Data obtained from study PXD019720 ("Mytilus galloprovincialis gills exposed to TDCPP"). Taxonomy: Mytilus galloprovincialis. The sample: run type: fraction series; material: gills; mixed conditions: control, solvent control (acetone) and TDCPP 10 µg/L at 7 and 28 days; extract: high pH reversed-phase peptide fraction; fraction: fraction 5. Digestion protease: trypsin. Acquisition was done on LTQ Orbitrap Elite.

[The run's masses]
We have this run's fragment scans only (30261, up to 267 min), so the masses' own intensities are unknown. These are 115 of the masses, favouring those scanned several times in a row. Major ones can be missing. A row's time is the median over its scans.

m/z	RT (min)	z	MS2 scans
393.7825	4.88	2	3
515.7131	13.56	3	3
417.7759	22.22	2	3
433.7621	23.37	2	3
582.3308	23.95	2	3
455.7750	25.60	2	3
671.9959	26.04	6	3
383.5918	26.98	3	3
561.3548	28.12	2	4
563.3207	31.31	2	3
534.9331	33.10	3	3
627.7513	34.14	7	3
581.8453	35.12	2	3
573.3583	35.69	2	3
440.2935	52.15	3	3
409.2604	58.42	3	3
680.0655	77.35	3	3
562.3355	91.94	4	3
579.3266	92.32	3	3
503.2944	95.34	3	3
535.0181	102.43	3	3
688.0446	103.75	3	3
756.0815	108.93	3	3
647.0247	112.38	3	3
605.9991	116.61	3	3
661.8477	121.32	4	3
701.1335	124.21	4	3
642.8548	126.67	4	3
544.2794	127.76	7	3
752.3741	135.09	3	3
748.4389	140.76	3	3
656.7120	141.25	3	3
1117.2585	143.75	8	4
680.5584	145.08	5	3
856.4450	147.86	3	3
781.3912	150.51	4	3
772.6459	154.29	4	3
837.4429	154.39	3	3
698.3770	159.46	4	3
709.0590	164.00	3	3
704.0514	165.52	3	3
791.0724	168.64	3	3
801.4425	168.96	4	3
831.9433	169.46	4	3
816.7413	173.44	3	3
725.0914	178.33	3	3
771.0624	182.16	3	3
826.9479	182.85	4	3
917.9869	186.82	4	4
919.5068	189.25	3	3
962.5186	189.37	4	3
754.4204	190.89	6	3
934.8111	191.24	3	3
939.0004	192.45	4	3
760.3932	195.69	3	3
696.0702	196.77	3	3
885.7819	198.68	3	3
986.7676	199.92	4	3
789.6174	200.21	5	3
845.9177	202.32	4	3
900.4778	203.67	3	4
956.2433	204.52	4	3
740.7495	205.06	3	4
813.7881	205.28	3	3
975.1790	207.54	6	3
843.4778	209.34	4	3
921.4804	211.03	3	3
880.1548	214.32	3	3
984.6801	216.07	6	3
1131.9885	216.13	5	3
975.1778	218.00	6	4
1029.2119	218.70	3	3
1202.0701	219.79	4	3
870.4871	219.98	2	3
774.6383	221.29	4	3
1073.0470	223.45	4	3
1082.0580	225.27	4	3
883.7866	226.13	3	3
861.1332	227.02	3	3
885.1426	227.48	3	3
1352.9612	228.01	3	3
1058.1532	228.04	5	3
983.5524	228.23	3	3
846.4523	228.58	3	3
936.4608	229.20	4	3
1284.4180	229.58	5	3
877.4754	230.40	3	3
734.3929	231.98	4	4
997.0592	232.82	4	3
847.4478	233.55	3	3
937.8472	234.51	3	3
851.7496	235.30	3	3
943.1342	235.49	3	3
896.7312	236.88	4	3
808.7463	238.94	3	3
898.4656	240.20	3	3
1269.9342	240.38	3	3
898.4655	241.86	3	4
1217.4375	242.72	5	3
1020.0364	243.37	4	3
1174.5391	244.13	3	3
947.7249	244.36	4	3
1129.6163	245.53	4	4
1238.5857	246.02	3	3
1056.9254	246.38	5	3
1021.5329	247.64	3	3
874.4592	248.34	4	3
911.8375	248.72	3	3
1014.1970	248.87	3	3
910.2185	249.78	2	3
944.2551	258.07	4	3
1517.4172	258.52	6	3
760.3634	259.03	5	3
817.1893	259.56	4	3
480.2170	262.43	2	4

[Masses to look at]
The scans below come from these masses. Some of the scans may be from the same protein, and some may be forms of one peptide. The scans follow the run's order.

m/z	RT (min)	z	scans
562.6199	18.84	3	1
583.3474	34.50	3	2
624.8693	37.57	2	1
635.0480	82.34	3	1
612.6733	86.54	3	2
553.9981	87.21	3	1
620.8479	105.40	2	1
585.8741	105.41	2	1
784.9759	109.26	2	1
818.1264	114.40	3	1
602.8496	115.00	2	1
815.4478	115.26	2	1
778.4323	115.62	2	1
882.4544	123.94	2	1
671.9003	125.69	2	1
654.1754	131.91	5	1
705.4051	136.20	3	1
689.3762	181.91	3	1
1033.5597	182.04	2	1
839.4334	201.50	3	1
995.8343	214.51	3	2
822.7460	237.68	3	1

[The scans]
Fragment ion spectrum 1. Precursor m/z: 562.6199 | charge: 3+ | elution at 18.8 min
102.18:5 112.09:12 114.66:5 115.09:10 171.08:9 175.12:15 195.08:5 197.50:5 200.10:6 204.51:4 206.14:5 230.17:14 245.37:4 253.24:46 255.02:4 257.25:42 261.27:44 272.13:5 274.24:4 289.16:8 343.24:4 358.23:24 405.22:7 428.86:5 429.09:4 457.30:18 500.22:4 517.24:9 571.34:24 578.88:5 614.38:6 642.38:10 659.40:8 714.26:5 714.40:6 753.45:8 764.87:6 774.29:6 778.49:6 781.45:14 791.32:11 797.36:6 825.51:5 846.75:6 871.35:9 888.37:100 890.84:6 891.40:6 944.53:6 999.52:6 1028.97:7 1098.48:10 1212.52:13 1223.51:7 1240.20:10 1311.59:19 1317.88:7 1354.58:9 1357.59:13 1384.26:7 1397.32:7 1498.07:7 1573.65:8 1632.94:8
Fragment matches: [(175.12, "y1"), (289.16, "y2"), (517.24, "y4"), (791.32, "y6"), (888.37, "y7"), (358.23, "b1"), (457.30, "b2"), (571.34, "b3"), (642.38, "b4"), (272.13, "y2-NH3"), (500.22, "y4-NH3"), (871.35, "y7-NH3"), (1098.48, "y9-NH3"), (1212.52, "y10-NH3"), (1311.59, "y11-NH3"), (781.45, "b5-NH3"), (614.38, "a4"), (714.26, "internal-PC[+57.0215]NNNN"), (112.09, "imm. R-NH3"), (230.17, "cleaved tag")]
Match: [+229.1629]-QVNARPC[+57.0215]NNNNR
Confidence: 0.99

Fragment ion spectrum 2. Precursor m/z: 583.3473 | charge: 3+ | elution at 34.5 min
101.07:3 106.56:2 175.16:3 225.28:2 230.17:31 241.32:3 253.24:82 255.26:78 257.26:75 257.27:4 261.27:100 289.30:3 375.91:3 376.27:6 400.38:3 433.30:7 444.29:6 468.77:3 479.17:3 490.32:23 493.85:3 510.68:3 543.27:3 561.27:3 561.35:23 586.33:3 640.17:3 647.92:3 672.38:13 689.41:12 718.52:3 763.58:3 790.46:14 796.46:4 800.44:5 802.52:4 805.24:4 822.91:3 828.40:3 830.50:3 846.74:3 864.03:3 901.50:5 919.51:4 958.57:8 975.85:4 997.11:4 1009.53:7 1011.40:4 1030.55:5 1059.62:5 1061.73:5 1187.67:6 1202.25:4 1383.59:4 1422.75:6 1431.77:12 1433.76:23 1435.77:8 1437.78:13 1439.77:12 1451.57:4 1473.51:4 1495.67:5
Fragment matches: [(376.27, "y1"), (433.30, "y2"), (490.32, "y3"), (561.35, "y4"), (689.41, "y5"), (790.46, "y6"), (830.50, "b3"), (958.57, "b4"), (1059.62, "b5"), (1187.67, "b6"), (672.38, "y5-NH3"), (802.52, "a3"), (101.07, "imm. Q"), (230.17, "cleaved tag")]
Match: [+229.1629]-K[+229.1629]NEQTQAGGK[+229.1629]
Confidence: 0.99

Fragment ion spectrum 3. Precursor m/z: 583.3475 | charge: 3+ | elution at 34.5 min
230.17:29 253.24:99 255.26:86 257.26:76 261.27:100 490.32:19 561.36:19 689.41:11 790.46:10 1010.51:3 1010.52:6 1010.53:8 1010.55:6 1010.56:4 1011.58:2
The same precursor as scan 2 and at about the same time. The peaks in common include that scan's y3, y4, y5 and y6.
Fragment matches: [(490.32, "y3"), (561.36, "y4"), (689.41, "y5"), (790.46, "y6"), (230.17, "cleaved tag")]
Match: [+229.1629]-K[+229.1629]NEQTQAGGK[+229.1629]
Confidence: 0.90

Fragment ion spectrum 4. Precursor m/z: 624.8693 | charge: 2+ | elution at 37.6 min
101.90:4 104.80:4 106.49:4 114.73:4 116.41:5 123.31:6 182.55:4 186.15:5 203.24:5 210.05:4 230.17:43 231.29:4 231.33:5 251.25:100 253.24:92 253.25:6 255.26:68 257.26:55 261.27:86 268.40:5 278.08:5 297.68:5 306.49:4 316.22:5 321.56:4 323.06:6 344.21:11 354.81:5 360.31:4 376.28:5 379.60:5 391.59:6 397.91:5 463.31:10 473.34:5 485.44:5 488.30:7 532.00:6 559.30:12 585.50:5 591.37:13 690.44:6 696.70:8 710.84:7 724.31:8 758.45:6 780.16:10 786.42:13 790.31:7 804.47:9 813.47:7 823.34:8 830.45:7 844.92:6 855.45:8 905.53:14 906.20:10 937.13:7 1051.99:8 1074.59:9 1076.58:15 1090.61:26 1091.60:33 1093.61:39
Fragment matches: [(376.28, "y1"), (463.31, "y2"), (591.37, "y3"), (690.44, "y4"), (804.47, "y5"), (905.53, "y6"), (344.21, "b1"), (559.30, "b3"), (786.42, "b5"), (855.45, "b6-H2O"), (316.22, "a1"), (230.17, "cleaved tag")]
Match: [+229.1629]-NTNVQSK[+229.1629]
Confidence: 0.90

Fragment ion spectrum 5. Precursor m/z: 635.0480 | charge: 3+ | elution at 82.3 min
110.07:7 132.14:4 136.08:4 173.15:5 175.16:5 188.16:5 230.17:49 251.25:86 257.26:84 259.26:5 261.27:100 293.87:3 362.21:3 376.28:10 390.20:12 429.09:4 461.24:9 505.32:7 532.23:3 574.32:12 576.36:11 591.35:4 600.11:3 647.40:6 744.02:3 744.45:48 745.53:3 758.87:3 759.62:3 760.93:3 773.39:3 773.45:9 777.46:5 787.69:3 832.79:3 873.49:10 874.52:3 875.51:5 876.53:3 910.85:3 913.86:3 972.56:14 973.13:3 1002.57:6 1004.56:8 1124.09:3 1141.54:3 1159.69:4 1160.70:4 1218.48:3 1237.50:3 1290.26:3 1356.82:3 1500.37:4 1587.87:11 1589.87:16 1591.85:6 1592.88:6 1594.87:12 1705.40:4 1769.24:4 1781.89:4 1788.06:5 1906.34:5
Fragment matches: [(376.28, "y1"), (505.32, "y2"), (576.36, "y3"), (647.40, "y4"), (744.45, "y5"), (873.49, "y6"), (972.56, "y7"), (390.20, "b1"), (461.24, "b2"), (574.32, "b3"), (1159.69, "b6"), (362.21, "a1"), (230.17, "cleaved tag")]
Match: [+229.1629]-C[+57.0215]AIK[+229.1629]VEPAAEK[+229.1629]
Confidence: 0.99

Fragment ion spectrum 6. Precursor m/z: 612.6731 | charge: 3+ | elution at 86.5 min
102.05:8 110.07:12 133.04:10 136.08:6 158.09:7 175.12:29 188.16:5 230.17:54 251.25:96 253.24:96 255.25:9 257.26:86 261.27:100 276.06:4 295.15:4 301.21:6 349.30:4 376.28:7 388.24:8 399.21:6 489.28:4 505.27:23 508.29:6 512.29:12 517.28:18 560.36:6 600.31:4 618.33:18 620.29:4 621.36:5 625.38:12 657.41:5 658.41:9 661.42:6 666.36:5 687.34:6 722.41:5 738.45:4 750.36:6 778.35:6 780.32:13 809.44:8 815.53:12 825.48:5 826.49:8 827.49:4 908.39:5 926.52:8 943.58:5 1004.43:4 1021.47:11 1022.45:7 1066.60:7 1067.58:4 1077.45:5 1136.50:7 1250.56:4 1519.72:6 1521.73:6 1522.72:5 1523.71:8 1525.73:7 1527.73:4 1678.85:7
Fragment matches: [(175.12, "y1"), (505.27, "y5"), (620.29, "y6"), (780.32, "y7"), (1021.47, "y9"), (1136.50, "y10"), (815.53, "b3"), (943.58, "b4"), (666.36, "b7^2"), (158.09, "y1-NH3"), (1004.43, "y9-NH3"), (133.04, "imm. C(cam)"), (230.17, "cleaved tag")]
Match: [+229.1629]-K[+229.1629]LDQLC[+57.0215]DATSAR
Confidence: 0.90

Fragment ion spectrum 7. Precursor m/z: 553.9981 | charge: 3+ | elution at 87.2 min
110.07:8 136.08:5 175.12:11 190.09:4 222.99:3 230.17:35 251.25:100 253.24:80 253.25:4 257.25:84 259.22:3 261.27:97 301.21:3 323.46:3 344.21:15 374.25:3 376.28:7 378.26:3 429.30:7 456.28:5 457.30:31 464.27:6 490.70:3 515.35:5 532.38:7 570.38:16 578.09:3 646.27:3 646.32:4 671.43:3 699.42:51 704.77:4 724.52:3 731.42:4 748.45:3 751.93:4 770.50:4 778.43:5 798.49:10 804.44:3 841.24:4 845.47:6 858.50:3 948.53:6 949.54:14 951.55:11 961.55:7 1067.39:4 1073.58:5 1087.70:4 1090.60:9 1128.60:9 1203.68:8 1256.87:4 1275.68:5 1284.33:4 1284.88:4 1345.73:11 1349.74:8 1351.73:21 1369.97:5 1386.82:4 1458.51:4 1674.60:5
Fragment matches: [(175.12, "y1"), (532.38, "y2"), (748.45, "y4"), (961.55, "y6"), (1090.60, "y7"), (1203.68, "y8"), (344.21, "b1"), (457.30, "b2"), (570.38, "b3"), (699.42, "b4"), (798.49, "b5"), (1128.60, "b8"), (515.35, "y2-NH3"), (731.42, "y4-NH3"), (845.47, "y5-NH3"), (1073.58, "y7-NH3"), (429.30, "a2"), (671.43, "a4"), (770.50, "a5"), (230.17, "cleaved tag")]
Match: [+229.1629]-NLIEVNTDK[+229.1629]R
Confidence: 0.99

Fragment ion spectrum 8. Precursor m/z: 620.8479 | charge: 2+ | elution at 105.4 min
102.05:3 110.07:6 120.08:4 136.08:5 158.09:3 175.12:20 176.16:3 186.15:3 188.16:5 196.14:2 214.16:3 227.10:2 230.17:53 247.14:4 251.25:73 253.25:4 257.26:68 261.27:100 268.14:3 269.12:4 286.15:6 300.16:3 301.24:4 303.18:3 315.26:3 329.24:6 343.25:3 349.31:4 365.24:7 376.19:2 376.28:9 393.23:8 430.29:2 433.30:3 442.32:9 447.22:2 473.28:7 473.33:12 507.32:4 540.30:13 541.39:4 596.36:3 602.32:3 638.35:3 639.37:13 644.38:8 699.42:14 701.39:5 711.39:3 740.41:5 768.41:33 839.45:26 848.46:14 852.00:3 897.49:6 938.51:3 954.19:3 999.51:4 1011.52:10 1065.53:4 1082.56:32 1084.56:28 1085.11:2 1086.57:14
Fragment matches: [(175.12, "y1"), (303.18, "y2"), (473.28, "y4"), (602.32, "y5"), (701.39, "y6"), (848.46, "y7"), (393.23, "b1"), (540.30, "b2"), (639.37, "b3"), (768.41, "b4"), (839.45, "b5"), (938.51, "b6"), (158.09, "y1-NH3"), (286.15, "y2-NH3"), (365.24, "a1"), (300.16, "internal-VEA"), (376.19, "internal-FVE"), (447.22, "internal-FVEA"), (102.05, "imm. E"), (120.08, "imm. F"), (136.08, "imm. Y"), (230.17, "cleaved tag")]
Match: [+229.1629]-YFVEAVQR
Confidence: 0.99

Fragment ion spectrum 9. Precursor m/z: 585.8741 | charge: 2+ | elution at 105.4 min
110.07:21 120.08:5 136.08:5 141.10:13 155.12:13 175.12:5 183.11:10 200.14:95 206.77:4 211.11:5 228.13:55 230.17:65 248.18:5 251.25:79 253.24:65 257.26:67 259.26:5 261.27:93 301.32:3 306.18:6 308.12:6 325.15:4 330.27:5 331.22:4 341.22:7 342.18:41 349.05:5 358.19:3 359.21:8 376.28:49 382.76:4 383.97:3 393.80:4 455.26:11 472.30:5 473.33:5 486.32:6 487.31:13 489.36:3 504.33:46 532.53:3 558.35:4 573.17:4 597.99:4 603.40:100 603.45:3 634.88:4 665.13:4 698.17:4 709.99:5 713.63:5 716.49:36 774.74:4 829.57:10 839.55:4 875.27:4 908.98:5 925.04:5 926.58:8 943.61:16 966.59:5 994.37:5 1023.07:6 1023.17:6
Fragment matches: [(376.28, "y1"), (504.33, "y2"), (603.40, "y3"), (716.49, "y4"), (829.57, "y5"), (943.61, "y6"), (228.13, "b2"), (342.18, "b3"), (455.26, "b4"), (486.32, "y2-H2O"), (487.31, "y2-NH3"), (211.11, "b2-NH3"), (325.15, "b3-NH3"), (200.14, "a2"), (341.22, "internal-INL"), (230.17, "cleaved tag")]
Match: NINLIVQK[+229.1629]
Confidence: 0.99

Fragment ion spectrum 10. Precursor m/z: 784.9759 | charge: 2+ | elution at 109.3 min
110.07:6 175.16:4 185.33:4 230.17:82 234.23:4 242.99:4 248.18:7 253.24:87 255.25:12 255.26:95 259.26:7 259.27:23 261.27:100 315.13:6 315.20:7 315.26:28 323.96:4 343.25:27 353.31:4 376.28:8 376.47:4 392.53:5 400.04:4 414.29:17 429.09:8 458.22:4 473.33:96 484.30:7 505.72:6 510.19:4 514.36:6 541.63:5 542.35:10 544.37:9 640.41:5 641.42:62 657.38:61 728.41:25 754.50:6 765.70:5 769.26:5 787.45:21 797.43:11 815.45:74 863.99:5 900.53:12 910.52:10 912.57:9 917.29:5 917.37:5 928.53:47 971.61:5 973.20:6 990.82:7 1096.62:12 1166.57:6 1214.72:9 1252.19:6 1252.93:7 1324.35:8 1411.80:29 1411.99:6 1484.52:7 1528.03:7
Fragment matches: [(376.28, "y1"), (473.33, "y2"), (544.37, "y3"), (641.42, "y4"), (754.50, "y5"), (912.57, "y7"), (343.25, "b1"), (414.29, "b2"), (542.35, "b3"), (657.38, "b4"), (728.41, "b5"), (815.45, "b6"), (928.53, "b7"), (1096.62, "b9"), (797.43, "b6-H2O"), (910.52, "b7-H2O"), (315.26, "a1"), (514.36, "a3"), (787.45, "a6"), (900.53, "a7"), (315.13, "internal-AQD"), (230.17, "cleaved tag")]
Match: [+229.1629]-IAQDASLPAPK[+229.1629]
Confidence: 0.99

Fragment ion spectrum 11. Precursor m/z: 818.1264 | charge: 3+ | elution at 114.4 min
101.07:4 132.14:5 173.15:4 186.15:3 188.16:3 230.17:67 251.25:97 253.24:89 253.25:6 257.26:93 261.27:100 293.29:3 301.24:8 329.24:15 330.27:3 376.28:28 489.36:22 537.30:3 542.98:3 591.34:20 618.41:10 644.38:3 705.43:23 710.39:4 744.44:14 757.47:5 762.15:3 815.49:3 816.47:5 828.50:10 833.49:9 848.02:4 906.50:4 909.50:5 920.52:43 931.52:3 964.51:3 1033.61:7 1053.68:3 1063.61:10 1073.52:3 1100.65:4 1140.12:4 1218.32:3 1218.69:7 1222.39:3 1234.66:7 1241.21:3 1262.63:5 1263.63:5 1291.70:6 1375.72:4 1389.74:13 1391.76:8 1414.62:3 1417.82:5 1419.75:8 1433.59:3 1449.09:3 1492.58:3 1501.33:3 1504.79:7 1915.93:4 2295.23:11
Fragment matches: [(376.28, "y1"), (489.36, "y2"), (618.41, "y3"), (705.43, "y4"), (833.49, "y5"), (920.52, "y6"), (1033.61, "y7"), (1218.69, "y9"), (1389.74, "y11"), (1504.79, "y12"), (931.52, "y13^2"), (329.24, "b1"), (591.34, "b3"), (1063.61, "b5"), (1291.70, "b8"), (1419.75, "b9"), (710.39, "b9^2"), (815.49, "y5-H2O"), (816.47, "y5-NH3"), (301.24, "a1"), (1391.76, "a9"), (101.07, "imm. Q"), (230.17, "cleaved tag")]
Match: [+229.1629]-VFDK[+229.1629]DGNGQISQSELK[+229.1629]
Confidence: 0.99

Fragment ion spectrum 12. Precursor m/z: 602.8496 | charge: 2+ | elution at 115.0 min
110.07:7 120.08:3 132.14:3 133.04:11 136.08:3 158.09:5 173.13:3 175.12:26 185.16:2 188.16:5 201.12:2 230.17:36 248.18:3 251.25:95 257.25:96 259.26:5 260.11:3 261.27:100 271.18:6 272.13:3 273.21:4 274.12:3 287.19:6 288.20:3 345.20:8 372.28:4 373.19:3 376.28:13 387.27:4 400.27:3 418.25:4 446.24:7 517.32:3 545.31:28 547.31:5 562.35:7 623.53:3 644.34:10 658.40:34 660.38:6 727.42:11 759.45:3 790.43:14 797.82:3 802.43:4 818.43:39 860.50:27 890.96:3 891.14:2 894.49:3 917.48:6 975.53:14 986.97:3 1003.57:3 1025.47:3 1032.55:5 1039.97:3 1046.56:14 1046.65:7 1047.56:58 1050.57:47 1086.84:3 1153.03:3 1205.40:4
Fragment matches: [(175.12, "y1"), (288.20, "y2"), (387.27, "y3"), (547.31, "y4"), (660.38, "y5"), (759.45, "y6"), (860.50, "y7"), (345.20, "b1"), (446.24, "b2"), (545.31, "b3"), (658.40, "b4"), (818.43, "b5"), (158.09, "y1-NH3"), (271.18, "y2-NH3"), (418.25, "a2"), (517.32, "a3"), (790.43, "a5"), (373.19, "internal-VLC[+57.0215]"), (133.04, "imm. C(cam)"), (230.17, "cleaved tag")]
Match: [+229.1629]-DTVLC[+57.0215]VIR
Confidence: 0.99

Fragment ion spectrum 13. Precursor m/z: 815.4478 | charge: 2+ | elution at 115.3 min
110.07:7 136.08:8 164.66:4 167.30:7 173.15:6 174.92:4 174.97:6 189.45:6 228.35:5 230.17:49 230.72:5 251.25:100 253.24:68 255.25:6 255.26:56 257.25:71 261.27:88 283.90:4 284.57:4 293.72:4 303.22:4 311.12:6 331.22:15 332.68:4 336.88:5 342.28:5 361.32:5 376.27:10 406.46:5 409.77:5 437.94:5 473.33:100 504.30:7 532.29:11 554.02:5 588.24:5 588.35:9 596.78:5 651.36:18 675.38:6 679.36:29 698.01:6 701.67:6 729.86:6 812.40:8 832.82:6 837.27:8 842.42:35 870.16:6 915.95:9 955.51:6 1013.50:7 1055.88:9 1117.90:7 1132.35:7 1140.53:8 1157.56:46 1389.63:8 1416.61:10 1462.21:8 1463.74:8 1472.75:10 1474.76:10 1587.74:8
Fragment matches: [(376.27, "y1"), (473.33, "y2"), (588.35, "y3"), (675.38, "y4"), (331.22, "b1"), (532.29, "b3"), (679.36, "b4"), (842.42, "b5"), (955.51, "b6"), (1157.56, "b8"), (1140.53, "b8-NH3"), (303.22, "a1"), (504.30, "a3"), (651.36, "a4"), (136.08, "imm. Y"), (230.17, "cleaved tag")]
Match: [+229.1629]-TNSFYISDPK[+229.1629]
Confidence: 0.99

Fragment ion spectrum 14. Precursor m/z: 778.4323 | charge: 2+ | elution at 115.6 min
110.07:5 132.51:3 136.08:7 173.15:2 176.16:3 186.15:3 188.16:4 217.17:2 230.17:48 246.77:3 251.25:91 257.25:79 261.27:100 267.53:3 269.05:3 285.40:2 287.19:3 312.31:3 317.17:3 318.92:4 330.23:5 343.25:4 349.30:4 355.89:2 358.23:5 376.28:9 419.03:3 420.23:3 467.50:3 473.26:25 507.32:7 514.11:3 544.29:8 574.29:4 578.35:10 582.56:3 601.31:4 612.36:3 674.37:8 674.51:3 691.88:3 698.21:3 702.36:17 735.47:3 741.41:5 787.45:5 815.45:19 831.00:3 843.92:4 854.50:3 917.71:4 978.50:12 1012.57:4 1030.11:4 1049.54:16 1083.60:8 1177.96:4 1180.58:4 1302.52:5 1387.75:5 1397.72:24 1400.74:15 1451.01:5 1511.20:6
Fragment matches: [(376.28, "y1"), (507.32, "y2"), (578.35, "y3"), (741.41, "y4"), (854.50, "y5"), (1012.57, "y7"), (1083.60, "y8"), (287.19, "b1"), (358.23, "b2"), (473.26, "b3"), (544.29, "b4"), (601.31, "b5"), (702.36, "b6"), (815.45, "b7"), (978.50, "b8"), (1049.54, "b9"), (1180.58, "b10"), (330.23, "a2"), (674.37, "a6"), (787.45, "a7"), (136.08, "imm. Y"), (230.17, "cleaved tag")]
Match: [+229.1629]-GADAGTLYAMK[+229.1629]
Confidence: 0.99

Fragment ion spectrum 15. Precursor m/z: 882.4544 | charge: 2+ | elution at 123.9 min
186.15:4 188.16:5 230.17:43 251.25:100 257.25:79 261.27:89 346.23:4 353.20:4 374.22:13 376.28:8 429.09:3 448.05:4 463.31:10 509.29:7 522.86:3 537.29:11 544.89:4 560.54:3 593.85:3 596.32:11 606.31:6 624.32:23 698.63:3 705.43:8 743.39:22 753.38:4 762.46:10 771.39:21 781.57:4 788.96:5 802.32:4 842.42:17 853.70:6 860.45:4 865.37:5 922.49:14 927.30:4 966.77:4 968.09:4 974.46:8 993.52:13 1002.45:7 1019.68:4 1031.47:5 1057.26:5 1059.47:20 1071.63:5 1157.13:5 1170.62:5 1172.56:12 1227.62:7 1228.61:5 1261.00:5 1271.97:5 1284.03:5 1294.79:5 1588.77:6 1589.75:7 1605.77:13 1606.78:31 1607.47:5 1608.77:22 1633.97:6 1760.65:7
Fragment matches: [(376.28, "y1"), (463.31, "y2"), (705.43, "y4"), (762.46, "y5"), (922.49, "y6"), (993.52, "y7"), (1227.62, "y9"), (374.22, "b2"), (537.29, "b3"), (624.32, "b4"), (771.39, "b5"), (842.42, "b6"), (1002.45, "b7"), (1059.47, "b8"), (1172.56, "b9"), (606.31, "b4-H2O"), (753.38, "b5-H2O"), (346.23, "a2"), (509.29, "a3"), (596.32, "a4"), (743.39, "a5"), (974.46, "a7"), (230.17, "cleaved tag")]
Match: [+229.1629]-GSYSFAC[+57.0215]GLESK[+229.1629]
Confidence: 0.99

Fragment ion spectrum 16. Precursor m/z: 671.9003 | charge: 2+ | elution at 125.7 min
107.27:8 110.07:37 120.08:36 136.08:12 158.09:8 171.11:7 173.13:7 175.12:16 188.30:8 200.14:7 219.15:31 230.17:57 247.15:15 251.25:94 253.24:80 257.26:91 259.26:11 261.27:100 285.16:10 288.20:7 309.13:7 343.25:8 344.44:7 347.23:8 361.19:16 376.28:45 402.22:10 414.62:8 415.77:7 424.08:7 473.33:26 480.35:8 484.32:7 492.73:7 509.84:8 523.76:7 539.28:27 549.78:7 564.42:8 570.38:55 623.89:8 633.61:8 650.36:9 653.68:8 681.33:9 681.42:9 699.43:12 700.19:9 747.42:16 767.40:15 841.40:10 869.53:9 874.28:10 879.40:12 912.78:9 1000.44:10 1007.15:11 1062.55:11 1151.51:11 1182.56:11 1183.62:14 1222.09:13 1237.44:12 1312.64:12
Fragment matches: no ion series assigned
Match: no reliable match

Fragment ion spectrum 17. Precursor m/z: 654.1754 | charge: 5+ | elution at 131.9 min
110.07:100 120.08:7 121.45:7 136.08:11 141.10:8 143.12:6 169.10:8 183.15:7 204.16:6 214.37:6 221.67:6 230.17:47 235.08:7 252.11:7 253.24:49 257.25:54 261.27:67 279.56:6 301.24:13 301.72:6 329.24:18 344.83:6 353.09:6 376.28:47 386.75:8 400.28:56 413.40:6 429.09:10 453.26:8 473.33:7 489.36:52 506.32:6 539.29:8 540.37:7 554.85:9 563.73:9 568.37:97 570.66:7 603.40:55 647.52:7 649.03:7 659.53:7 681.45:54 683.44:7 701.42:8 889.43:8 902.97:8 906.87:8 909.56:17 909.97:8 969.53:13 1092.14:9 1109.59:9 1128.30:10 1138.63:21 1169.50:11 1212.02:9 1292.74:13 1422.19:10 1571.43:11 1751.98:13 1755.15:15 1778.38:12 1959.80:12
Fragment matches: [(376.28, "y1"), (489.36, "y2"), (603.40, "y3"), (969.53, "y6"), (329.24, "b1"), (400.28, "b2"), (568.37, "b4"), (681.45, "b5"), (909.56, "b7"), (1138.63, "b9"), (301.24, "a1"), (540.37, "a4"), (141.10, "internal-AP-CO"), (169.10, "internal-AP"), (252.11, "internal-NH"), (110.07, "imm. H"), (230.17, "cleaved tag")]
Match: [+229.1629]-VAPALLDDNHEVK[+229.1629]NPLLDNHNLK[+229.1629]
Confidence: 0.99

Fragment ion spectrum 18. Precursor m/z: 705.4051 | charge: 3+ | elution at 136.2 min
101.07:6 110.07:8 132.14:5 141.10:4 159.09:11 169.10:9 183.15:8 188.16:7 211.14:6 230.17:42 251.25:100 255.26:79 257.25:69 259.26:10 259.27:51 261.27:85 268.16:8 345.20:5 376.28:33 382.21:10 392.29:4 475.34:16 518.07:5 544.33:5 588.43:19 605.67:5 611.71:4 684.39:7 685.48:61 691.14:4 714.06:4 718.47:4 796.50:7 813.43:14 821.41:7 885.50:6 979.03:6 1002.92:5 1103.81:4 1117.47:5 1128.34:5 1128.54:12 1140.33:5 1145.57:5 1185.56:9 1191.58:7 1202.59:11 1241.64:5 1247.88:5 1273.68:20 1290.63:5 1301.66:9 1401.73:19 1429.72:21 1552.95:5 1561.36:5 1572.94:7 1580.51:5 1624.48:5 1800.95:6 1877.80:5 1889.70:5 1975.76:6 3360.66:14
Fragment matches: [(376.28, "y1"), (475.34, "y2"), (588.43, "y3"), (685.48, "y4"), (885.50, "y13^2"), (345.20, "b1"), (1145.57, "b7"), (1202.59, "b8"), (1301.66, "b9"), (1429.72, "b10"), (796.50, "y5-NH3"), (684.39, "b4-NH3"), (813.43, "b5-NH3"), (1128.54, "b7-NH3"), (1185.56, "b8-NH3"), (1273.68, "a9"), (1401.73, "a10"), (382.21, "internal-GVQP"), (101.07, "imm. Q"), (159.09, "imm. W"), (230.17, "cleaved tag")]
Match: [+229.1629]-DSIREWEGVQPLVK[+229.1629]
Confidence: 0.99

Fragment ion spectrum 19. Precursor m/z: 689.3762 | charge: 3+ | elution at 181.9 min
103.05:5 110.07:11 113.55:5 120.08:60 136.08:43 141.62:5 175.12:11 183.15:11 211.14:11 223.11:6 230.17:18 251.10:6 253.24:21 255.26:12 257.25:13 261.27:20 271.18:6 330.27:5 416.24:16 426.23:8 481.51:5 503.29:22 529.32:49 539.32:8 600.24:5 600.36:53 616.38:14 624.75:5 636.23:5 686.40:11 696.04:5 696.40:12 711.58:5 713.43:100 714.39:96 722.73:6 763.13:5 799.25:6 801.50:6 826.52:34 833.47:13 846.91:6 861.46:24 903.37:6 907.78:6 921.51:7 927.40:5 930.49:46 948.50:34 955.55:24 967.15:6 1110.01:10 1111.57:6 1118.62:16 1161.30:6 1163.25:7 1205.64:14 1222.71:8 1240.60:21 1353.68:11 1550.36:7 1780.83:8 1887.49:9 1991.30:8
Fragment matches: [(175.12, "y1"), (503.29, "y4"), (616.38, "y5"), (713.43, "y6"), (826.52, "y7"), (955.55, "y8"), (1118.62, "y9"), (1205.64, "y10"), (416.24, "b2"), (529.32, "b3"), (600.36, "b4"), (714.39, "b5"), (861.46, "b6"), (948.50, "b7"), (1111.57, "b8"), (1240.60, "b9"), (1353.68, "b10"), (271.18, "y2-NH3"), (696.40, "y6-NH3"), (930.49, "b7-H2O"), (686.40, "a5"), (833.47, "a6"), (183.15, "internal-LP-CO"), (211.14, "internal-LP"), (223.11, "internal-SY-CO"), (251.10, "internal-SY"), (426.23, "internal-PISQ"), (539.32, "internal-PISQI"), (120.08, "imm. F"), (136.08, "imm. Y"), (230.17, "cleaved tag")]
Match: [+229.1629]-GELANFSYELPISQIR
Confidence: 0.99

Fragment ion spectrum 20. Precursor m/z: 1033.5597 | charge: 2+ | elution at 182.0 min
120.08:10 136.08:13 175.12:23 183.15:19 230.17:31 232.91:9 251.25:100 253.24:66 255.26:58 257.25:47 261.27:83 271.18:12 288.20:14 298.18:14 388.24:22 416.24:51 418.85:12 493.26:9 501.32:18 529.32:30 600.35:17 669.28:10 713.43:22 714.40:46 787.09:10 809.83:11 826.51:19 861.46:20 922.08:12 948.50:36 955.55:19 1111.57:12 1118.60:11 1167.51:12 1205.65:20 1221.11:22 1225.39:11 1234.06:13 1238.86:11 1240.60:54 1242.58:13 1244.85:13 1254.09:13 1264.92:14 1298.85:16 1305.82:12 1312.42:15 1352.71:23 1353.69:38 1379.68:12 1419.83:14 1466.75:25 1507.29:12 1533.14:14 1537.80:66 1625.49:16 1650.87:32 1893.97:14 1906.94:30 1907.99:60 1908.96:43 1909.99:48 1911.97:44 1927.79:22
Same neutral mass as scan 19, at another charge and at about the same time. The peaks in common include that scan's b8, b9, b10, y1, y6, y7, y8 and y10.
Fragment matches: [(175.12, "y1"), (288.20, "y2"), (713.43, "y6"), (826.51, "y7"), (955.55, "y8"), (1205.65, "y10"), (1352.71, "y11"), (1466.75, "y12"), (1537.80, "y13"), (416.24, "b2"), (529.32, "b3"), (600.35, "b4"), (714.40, "b5"), (861.46, "b6"), (948.50, "b7"), (1111.57, "b8"), (1240.60, "b9"), (1353.69, "b10"), (1650.87, "b13"), (271.18, "y2-NH3"), (388.24, "a2"), (501.32, "a3"), (298.18, "internal-PIS"), (120.08, "imm. F"), (136.08, "imm. Y"), (230.17, "cleaved tag")]
Match: [+229.1629]-GELANFSYELPISQIR
Confidence: 0.99

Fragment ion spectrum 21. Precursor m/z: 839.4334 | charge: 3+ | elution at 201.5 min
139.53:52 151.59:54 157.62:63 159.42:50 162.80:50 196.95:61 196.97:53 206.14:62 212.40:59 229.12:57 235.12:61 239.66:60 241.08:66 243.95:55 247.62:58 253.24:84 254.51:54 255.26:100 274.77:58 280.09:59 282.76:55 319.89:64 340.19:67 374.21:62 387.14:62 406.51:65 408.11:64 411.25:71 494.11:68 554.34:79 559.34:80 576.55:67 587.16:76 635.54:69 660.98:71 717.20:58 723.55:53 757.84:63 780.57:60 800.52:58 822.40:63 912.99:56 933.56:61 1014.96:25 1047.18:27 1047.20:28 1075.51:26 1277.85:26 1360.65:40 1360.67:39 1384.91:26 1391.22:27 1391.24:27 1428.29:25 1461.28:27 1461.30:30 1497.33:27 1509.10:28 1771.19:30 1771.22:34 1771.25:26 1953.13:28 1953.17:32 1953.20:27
Fragment matches: [(374.21, "y4"), (1075.51, "y10"), (1360.67, "y12"), (559.34, "b3")]
Match: [+229.1629]-VMVIGSENPWVEAC[+57.0215]VLEAGAR
Confidence: 0.50

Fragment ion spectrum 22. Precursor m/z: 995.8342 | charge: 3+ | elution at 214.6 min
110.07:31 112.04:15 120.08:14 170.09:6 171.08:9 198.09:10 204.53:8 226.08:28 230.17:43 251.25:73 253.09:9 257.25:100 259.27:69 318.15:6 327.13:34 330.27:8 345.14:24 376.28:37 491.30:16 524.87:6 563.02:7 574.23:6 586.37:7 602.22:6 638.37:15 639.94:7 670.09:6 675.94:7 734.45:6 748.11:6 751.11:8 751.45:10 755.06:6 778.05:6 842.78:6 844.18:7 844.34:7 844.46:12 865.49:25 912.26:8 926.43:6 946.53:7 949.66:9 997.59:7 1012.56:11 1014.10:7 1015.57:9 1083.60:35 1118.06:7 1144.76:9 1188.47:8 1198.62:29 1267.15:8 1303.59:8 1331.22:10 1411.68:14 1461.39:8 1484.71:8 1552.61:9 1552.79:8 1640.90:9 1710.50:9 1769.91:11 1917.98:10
Fragment matches: [(376.28, "y1"), (491.30, "y2"), (638.37, "y3"), (751.45, "y4"), (865.49, "y5"), (1012.56, "y6"), (1083.60, "y7"), (1198.62, "y8"), (345.14, "b3"), (1188.47, "b10"), (226.08, "b2-H2O"), (327.13, "b3-H2O"), (586.37, "internal-LK[+229.1629]D"), (110.07, "imm. H"), (120.08, "imm. F"), (230.17, "cleaved tag")]
Match: [+42.0106]-SNTFSDDHIEELK[+229.1629]DAFNLFDK[+229.1629]
Confidence: 0.99

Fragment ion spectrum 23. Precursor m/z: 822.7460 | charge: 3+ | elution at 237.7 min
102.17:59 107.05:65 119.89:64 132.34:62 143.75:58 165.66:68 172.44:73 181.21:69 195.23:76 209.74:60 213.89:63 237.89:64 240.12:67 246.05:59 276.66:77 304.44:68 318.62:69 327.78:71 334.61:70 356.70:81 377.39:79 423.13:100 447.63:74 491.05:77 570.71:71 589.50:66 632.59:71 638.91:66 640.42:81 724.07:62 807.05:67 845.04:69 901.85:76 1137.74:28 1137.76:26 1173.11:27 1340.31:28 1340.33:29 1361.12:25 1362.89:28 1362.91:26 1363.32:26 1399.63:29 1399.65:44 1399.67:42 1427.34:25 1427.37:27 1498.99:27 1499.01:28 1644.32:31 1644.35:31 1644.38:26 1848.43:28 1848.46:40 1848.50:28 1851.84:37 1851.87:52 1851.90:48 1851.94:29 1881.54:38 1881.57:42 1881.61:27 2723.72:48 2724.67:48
Fragment matches: no ion series assigned
Match: not identified

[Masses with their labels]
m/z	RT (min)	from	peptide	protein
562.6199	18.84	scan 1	[+229.1629]-QVNARPC[+57.0215]NNNNR	RNA-binding protein Musashi (A0A8B6D2Y9)
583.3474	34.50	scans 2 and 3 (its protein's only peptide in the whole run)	[+229.1629]-K[+229.1629]NEQTQAGGK[+229.1629]	Pre-mRNA-splicing factor SPF27 (A0A8B6G7Z8) (rests on one peptide)
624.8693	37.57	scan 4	[+229.1629]-NTNVQSK[+229.1629]	EDR1/CTR1/ARMC3-like peptidase-like domain-containing protein (A0A8B6FWK6)
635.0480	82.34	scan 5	[+229.1629]-C[+57.0215]AIK[+229.1629]VEPAAEK[+229.1629]	AP-1 complex subunit beta-1 (A0A8B6DB68)
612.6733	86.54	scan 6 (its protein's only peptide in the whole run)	[+229.1629]-K[+229.1629]LDQLC[+57.0215]DATSAR	Nesprin-1 (A0A8B6BKF2) (rests on one peptide)
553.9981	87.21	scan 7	[+229.1629]-NLIEVNTDK[+229.1629]R	Sulfide:quinone oxidoreductase, mitochondrial (A0A8B6HA03)
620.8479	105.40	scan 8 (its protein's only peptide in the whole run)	[+229.1629]-YFVEAVQR	2'-phosphotransferase (A0A8B6BXR1) (rests on one peptide)
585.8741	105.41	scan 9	NINLIVQK[+229.1629]	AP-1 complex subunit beta-1 (A0A8B6DB68)
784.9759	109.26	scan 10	[+229.1629]-IAQDASLPAPK[+229.1629]	Asparaginyl-tRNA synthetase (A0A8B6H8N6)
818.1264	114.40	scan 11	[+229.1629]-VFDK[+229.1629]DGNGQISQSELK[+229.1629]	EF-hand domain-containing protein (A0A8B6FTZ1)
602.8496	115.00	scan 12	[+229.1629]-DTVLC[+57.0215]VIR	Gasdermin pore forming domain-containing protein (A0A8B6CLD1)
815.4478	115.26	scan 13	[+229.1629]-TNSFYISDPK[+229.1629]	Acetyl-CoA hydrolase (A0A8B6EXG2)
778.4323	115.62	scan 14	[+229.1629]-GADAGTLYAMK[+229.1629]	Ribosomal protein S6 kinase (A0A8B6C8G8)
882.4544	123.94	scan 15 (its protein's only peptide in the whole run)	[+229.1629]-GSYSFAC[+57.0215]GLESK[+229.1629]	Uncharacterized protein (A0A8B6CB09) (rests on one peptide)
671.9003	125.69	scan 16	unknown	-
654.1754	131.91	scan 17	[+229.1629]-VAPALLDDNHEVK[+229.1629]NPLLDNHNLK[+229.1629]	Ribosomal protein S6 kinase (A0A8B6C8G8)
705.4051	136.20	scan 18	[+229.1629]-DSIREWEGVQPLVK[+229.1629]	EDR1/CTR1/ARMC3-like peptidase-like domain-containing protein (A0A8B6FWK6)
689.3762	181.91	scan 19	[+229.1629]-GELANFSYELPISQIR	EDR1/CTR1/ARMC3-like peptidase-like domain-containing protein (A0A8B6FWK6)
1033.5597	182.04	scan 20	[+229.1629]-GELANFSYELPISQIR	EDR1/CTR1/ARMC3-like peptidase-like domain-containing protein (A0A8B6FWK6)
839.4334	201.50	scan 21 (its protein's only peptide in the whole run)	[+229.1629]-VMVIGSENPWVEAC[+57.0215]VLEAGAR (uncertain)	Uncharacterized protein (A0A8B6F4R0), if the peptide is right (rests on one peptide)
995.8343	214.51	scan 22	[+42.0106]-SNTFSDDHIEELK[+229.1629]DAFNLFDK[+229.1629]	EF-hand domain-containing protein (A0A8B6FTZ1)
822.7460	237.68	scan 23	unknown	-

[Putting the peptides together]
- Scans 4, 18, 19 and 20: 3 peptides of EDR1/CTR1/ARMC3-like peptidase-like domain-containing protein (MGAL_10B053277, A0A8B6FWK6). These scans cover residues 393-406, 495-501 and 778-793 of its 887 residues.
- Scans 5 and 9: 2 peptides of AP-1 complex subunit beta-1 (MGAL_10B027472, A0A8B6DB68). These scans cover residues 306-313 and 381-391 of its 685 residues.
- Scans 11 and 22: 2 peptides of EF-hand domain-containing protein (MGAL_10B058419, A0A8B6FTZ1). These scans cover residues 2-22 and 93-108 of its 151 residues.
- Scans 14 and 17: 2 peptides of Ribosomal protein S6 kinase (MGAL_10B027742, A0A8B6C8G8). These scans cover residues 81-91 and 379-401 of its 732 residues.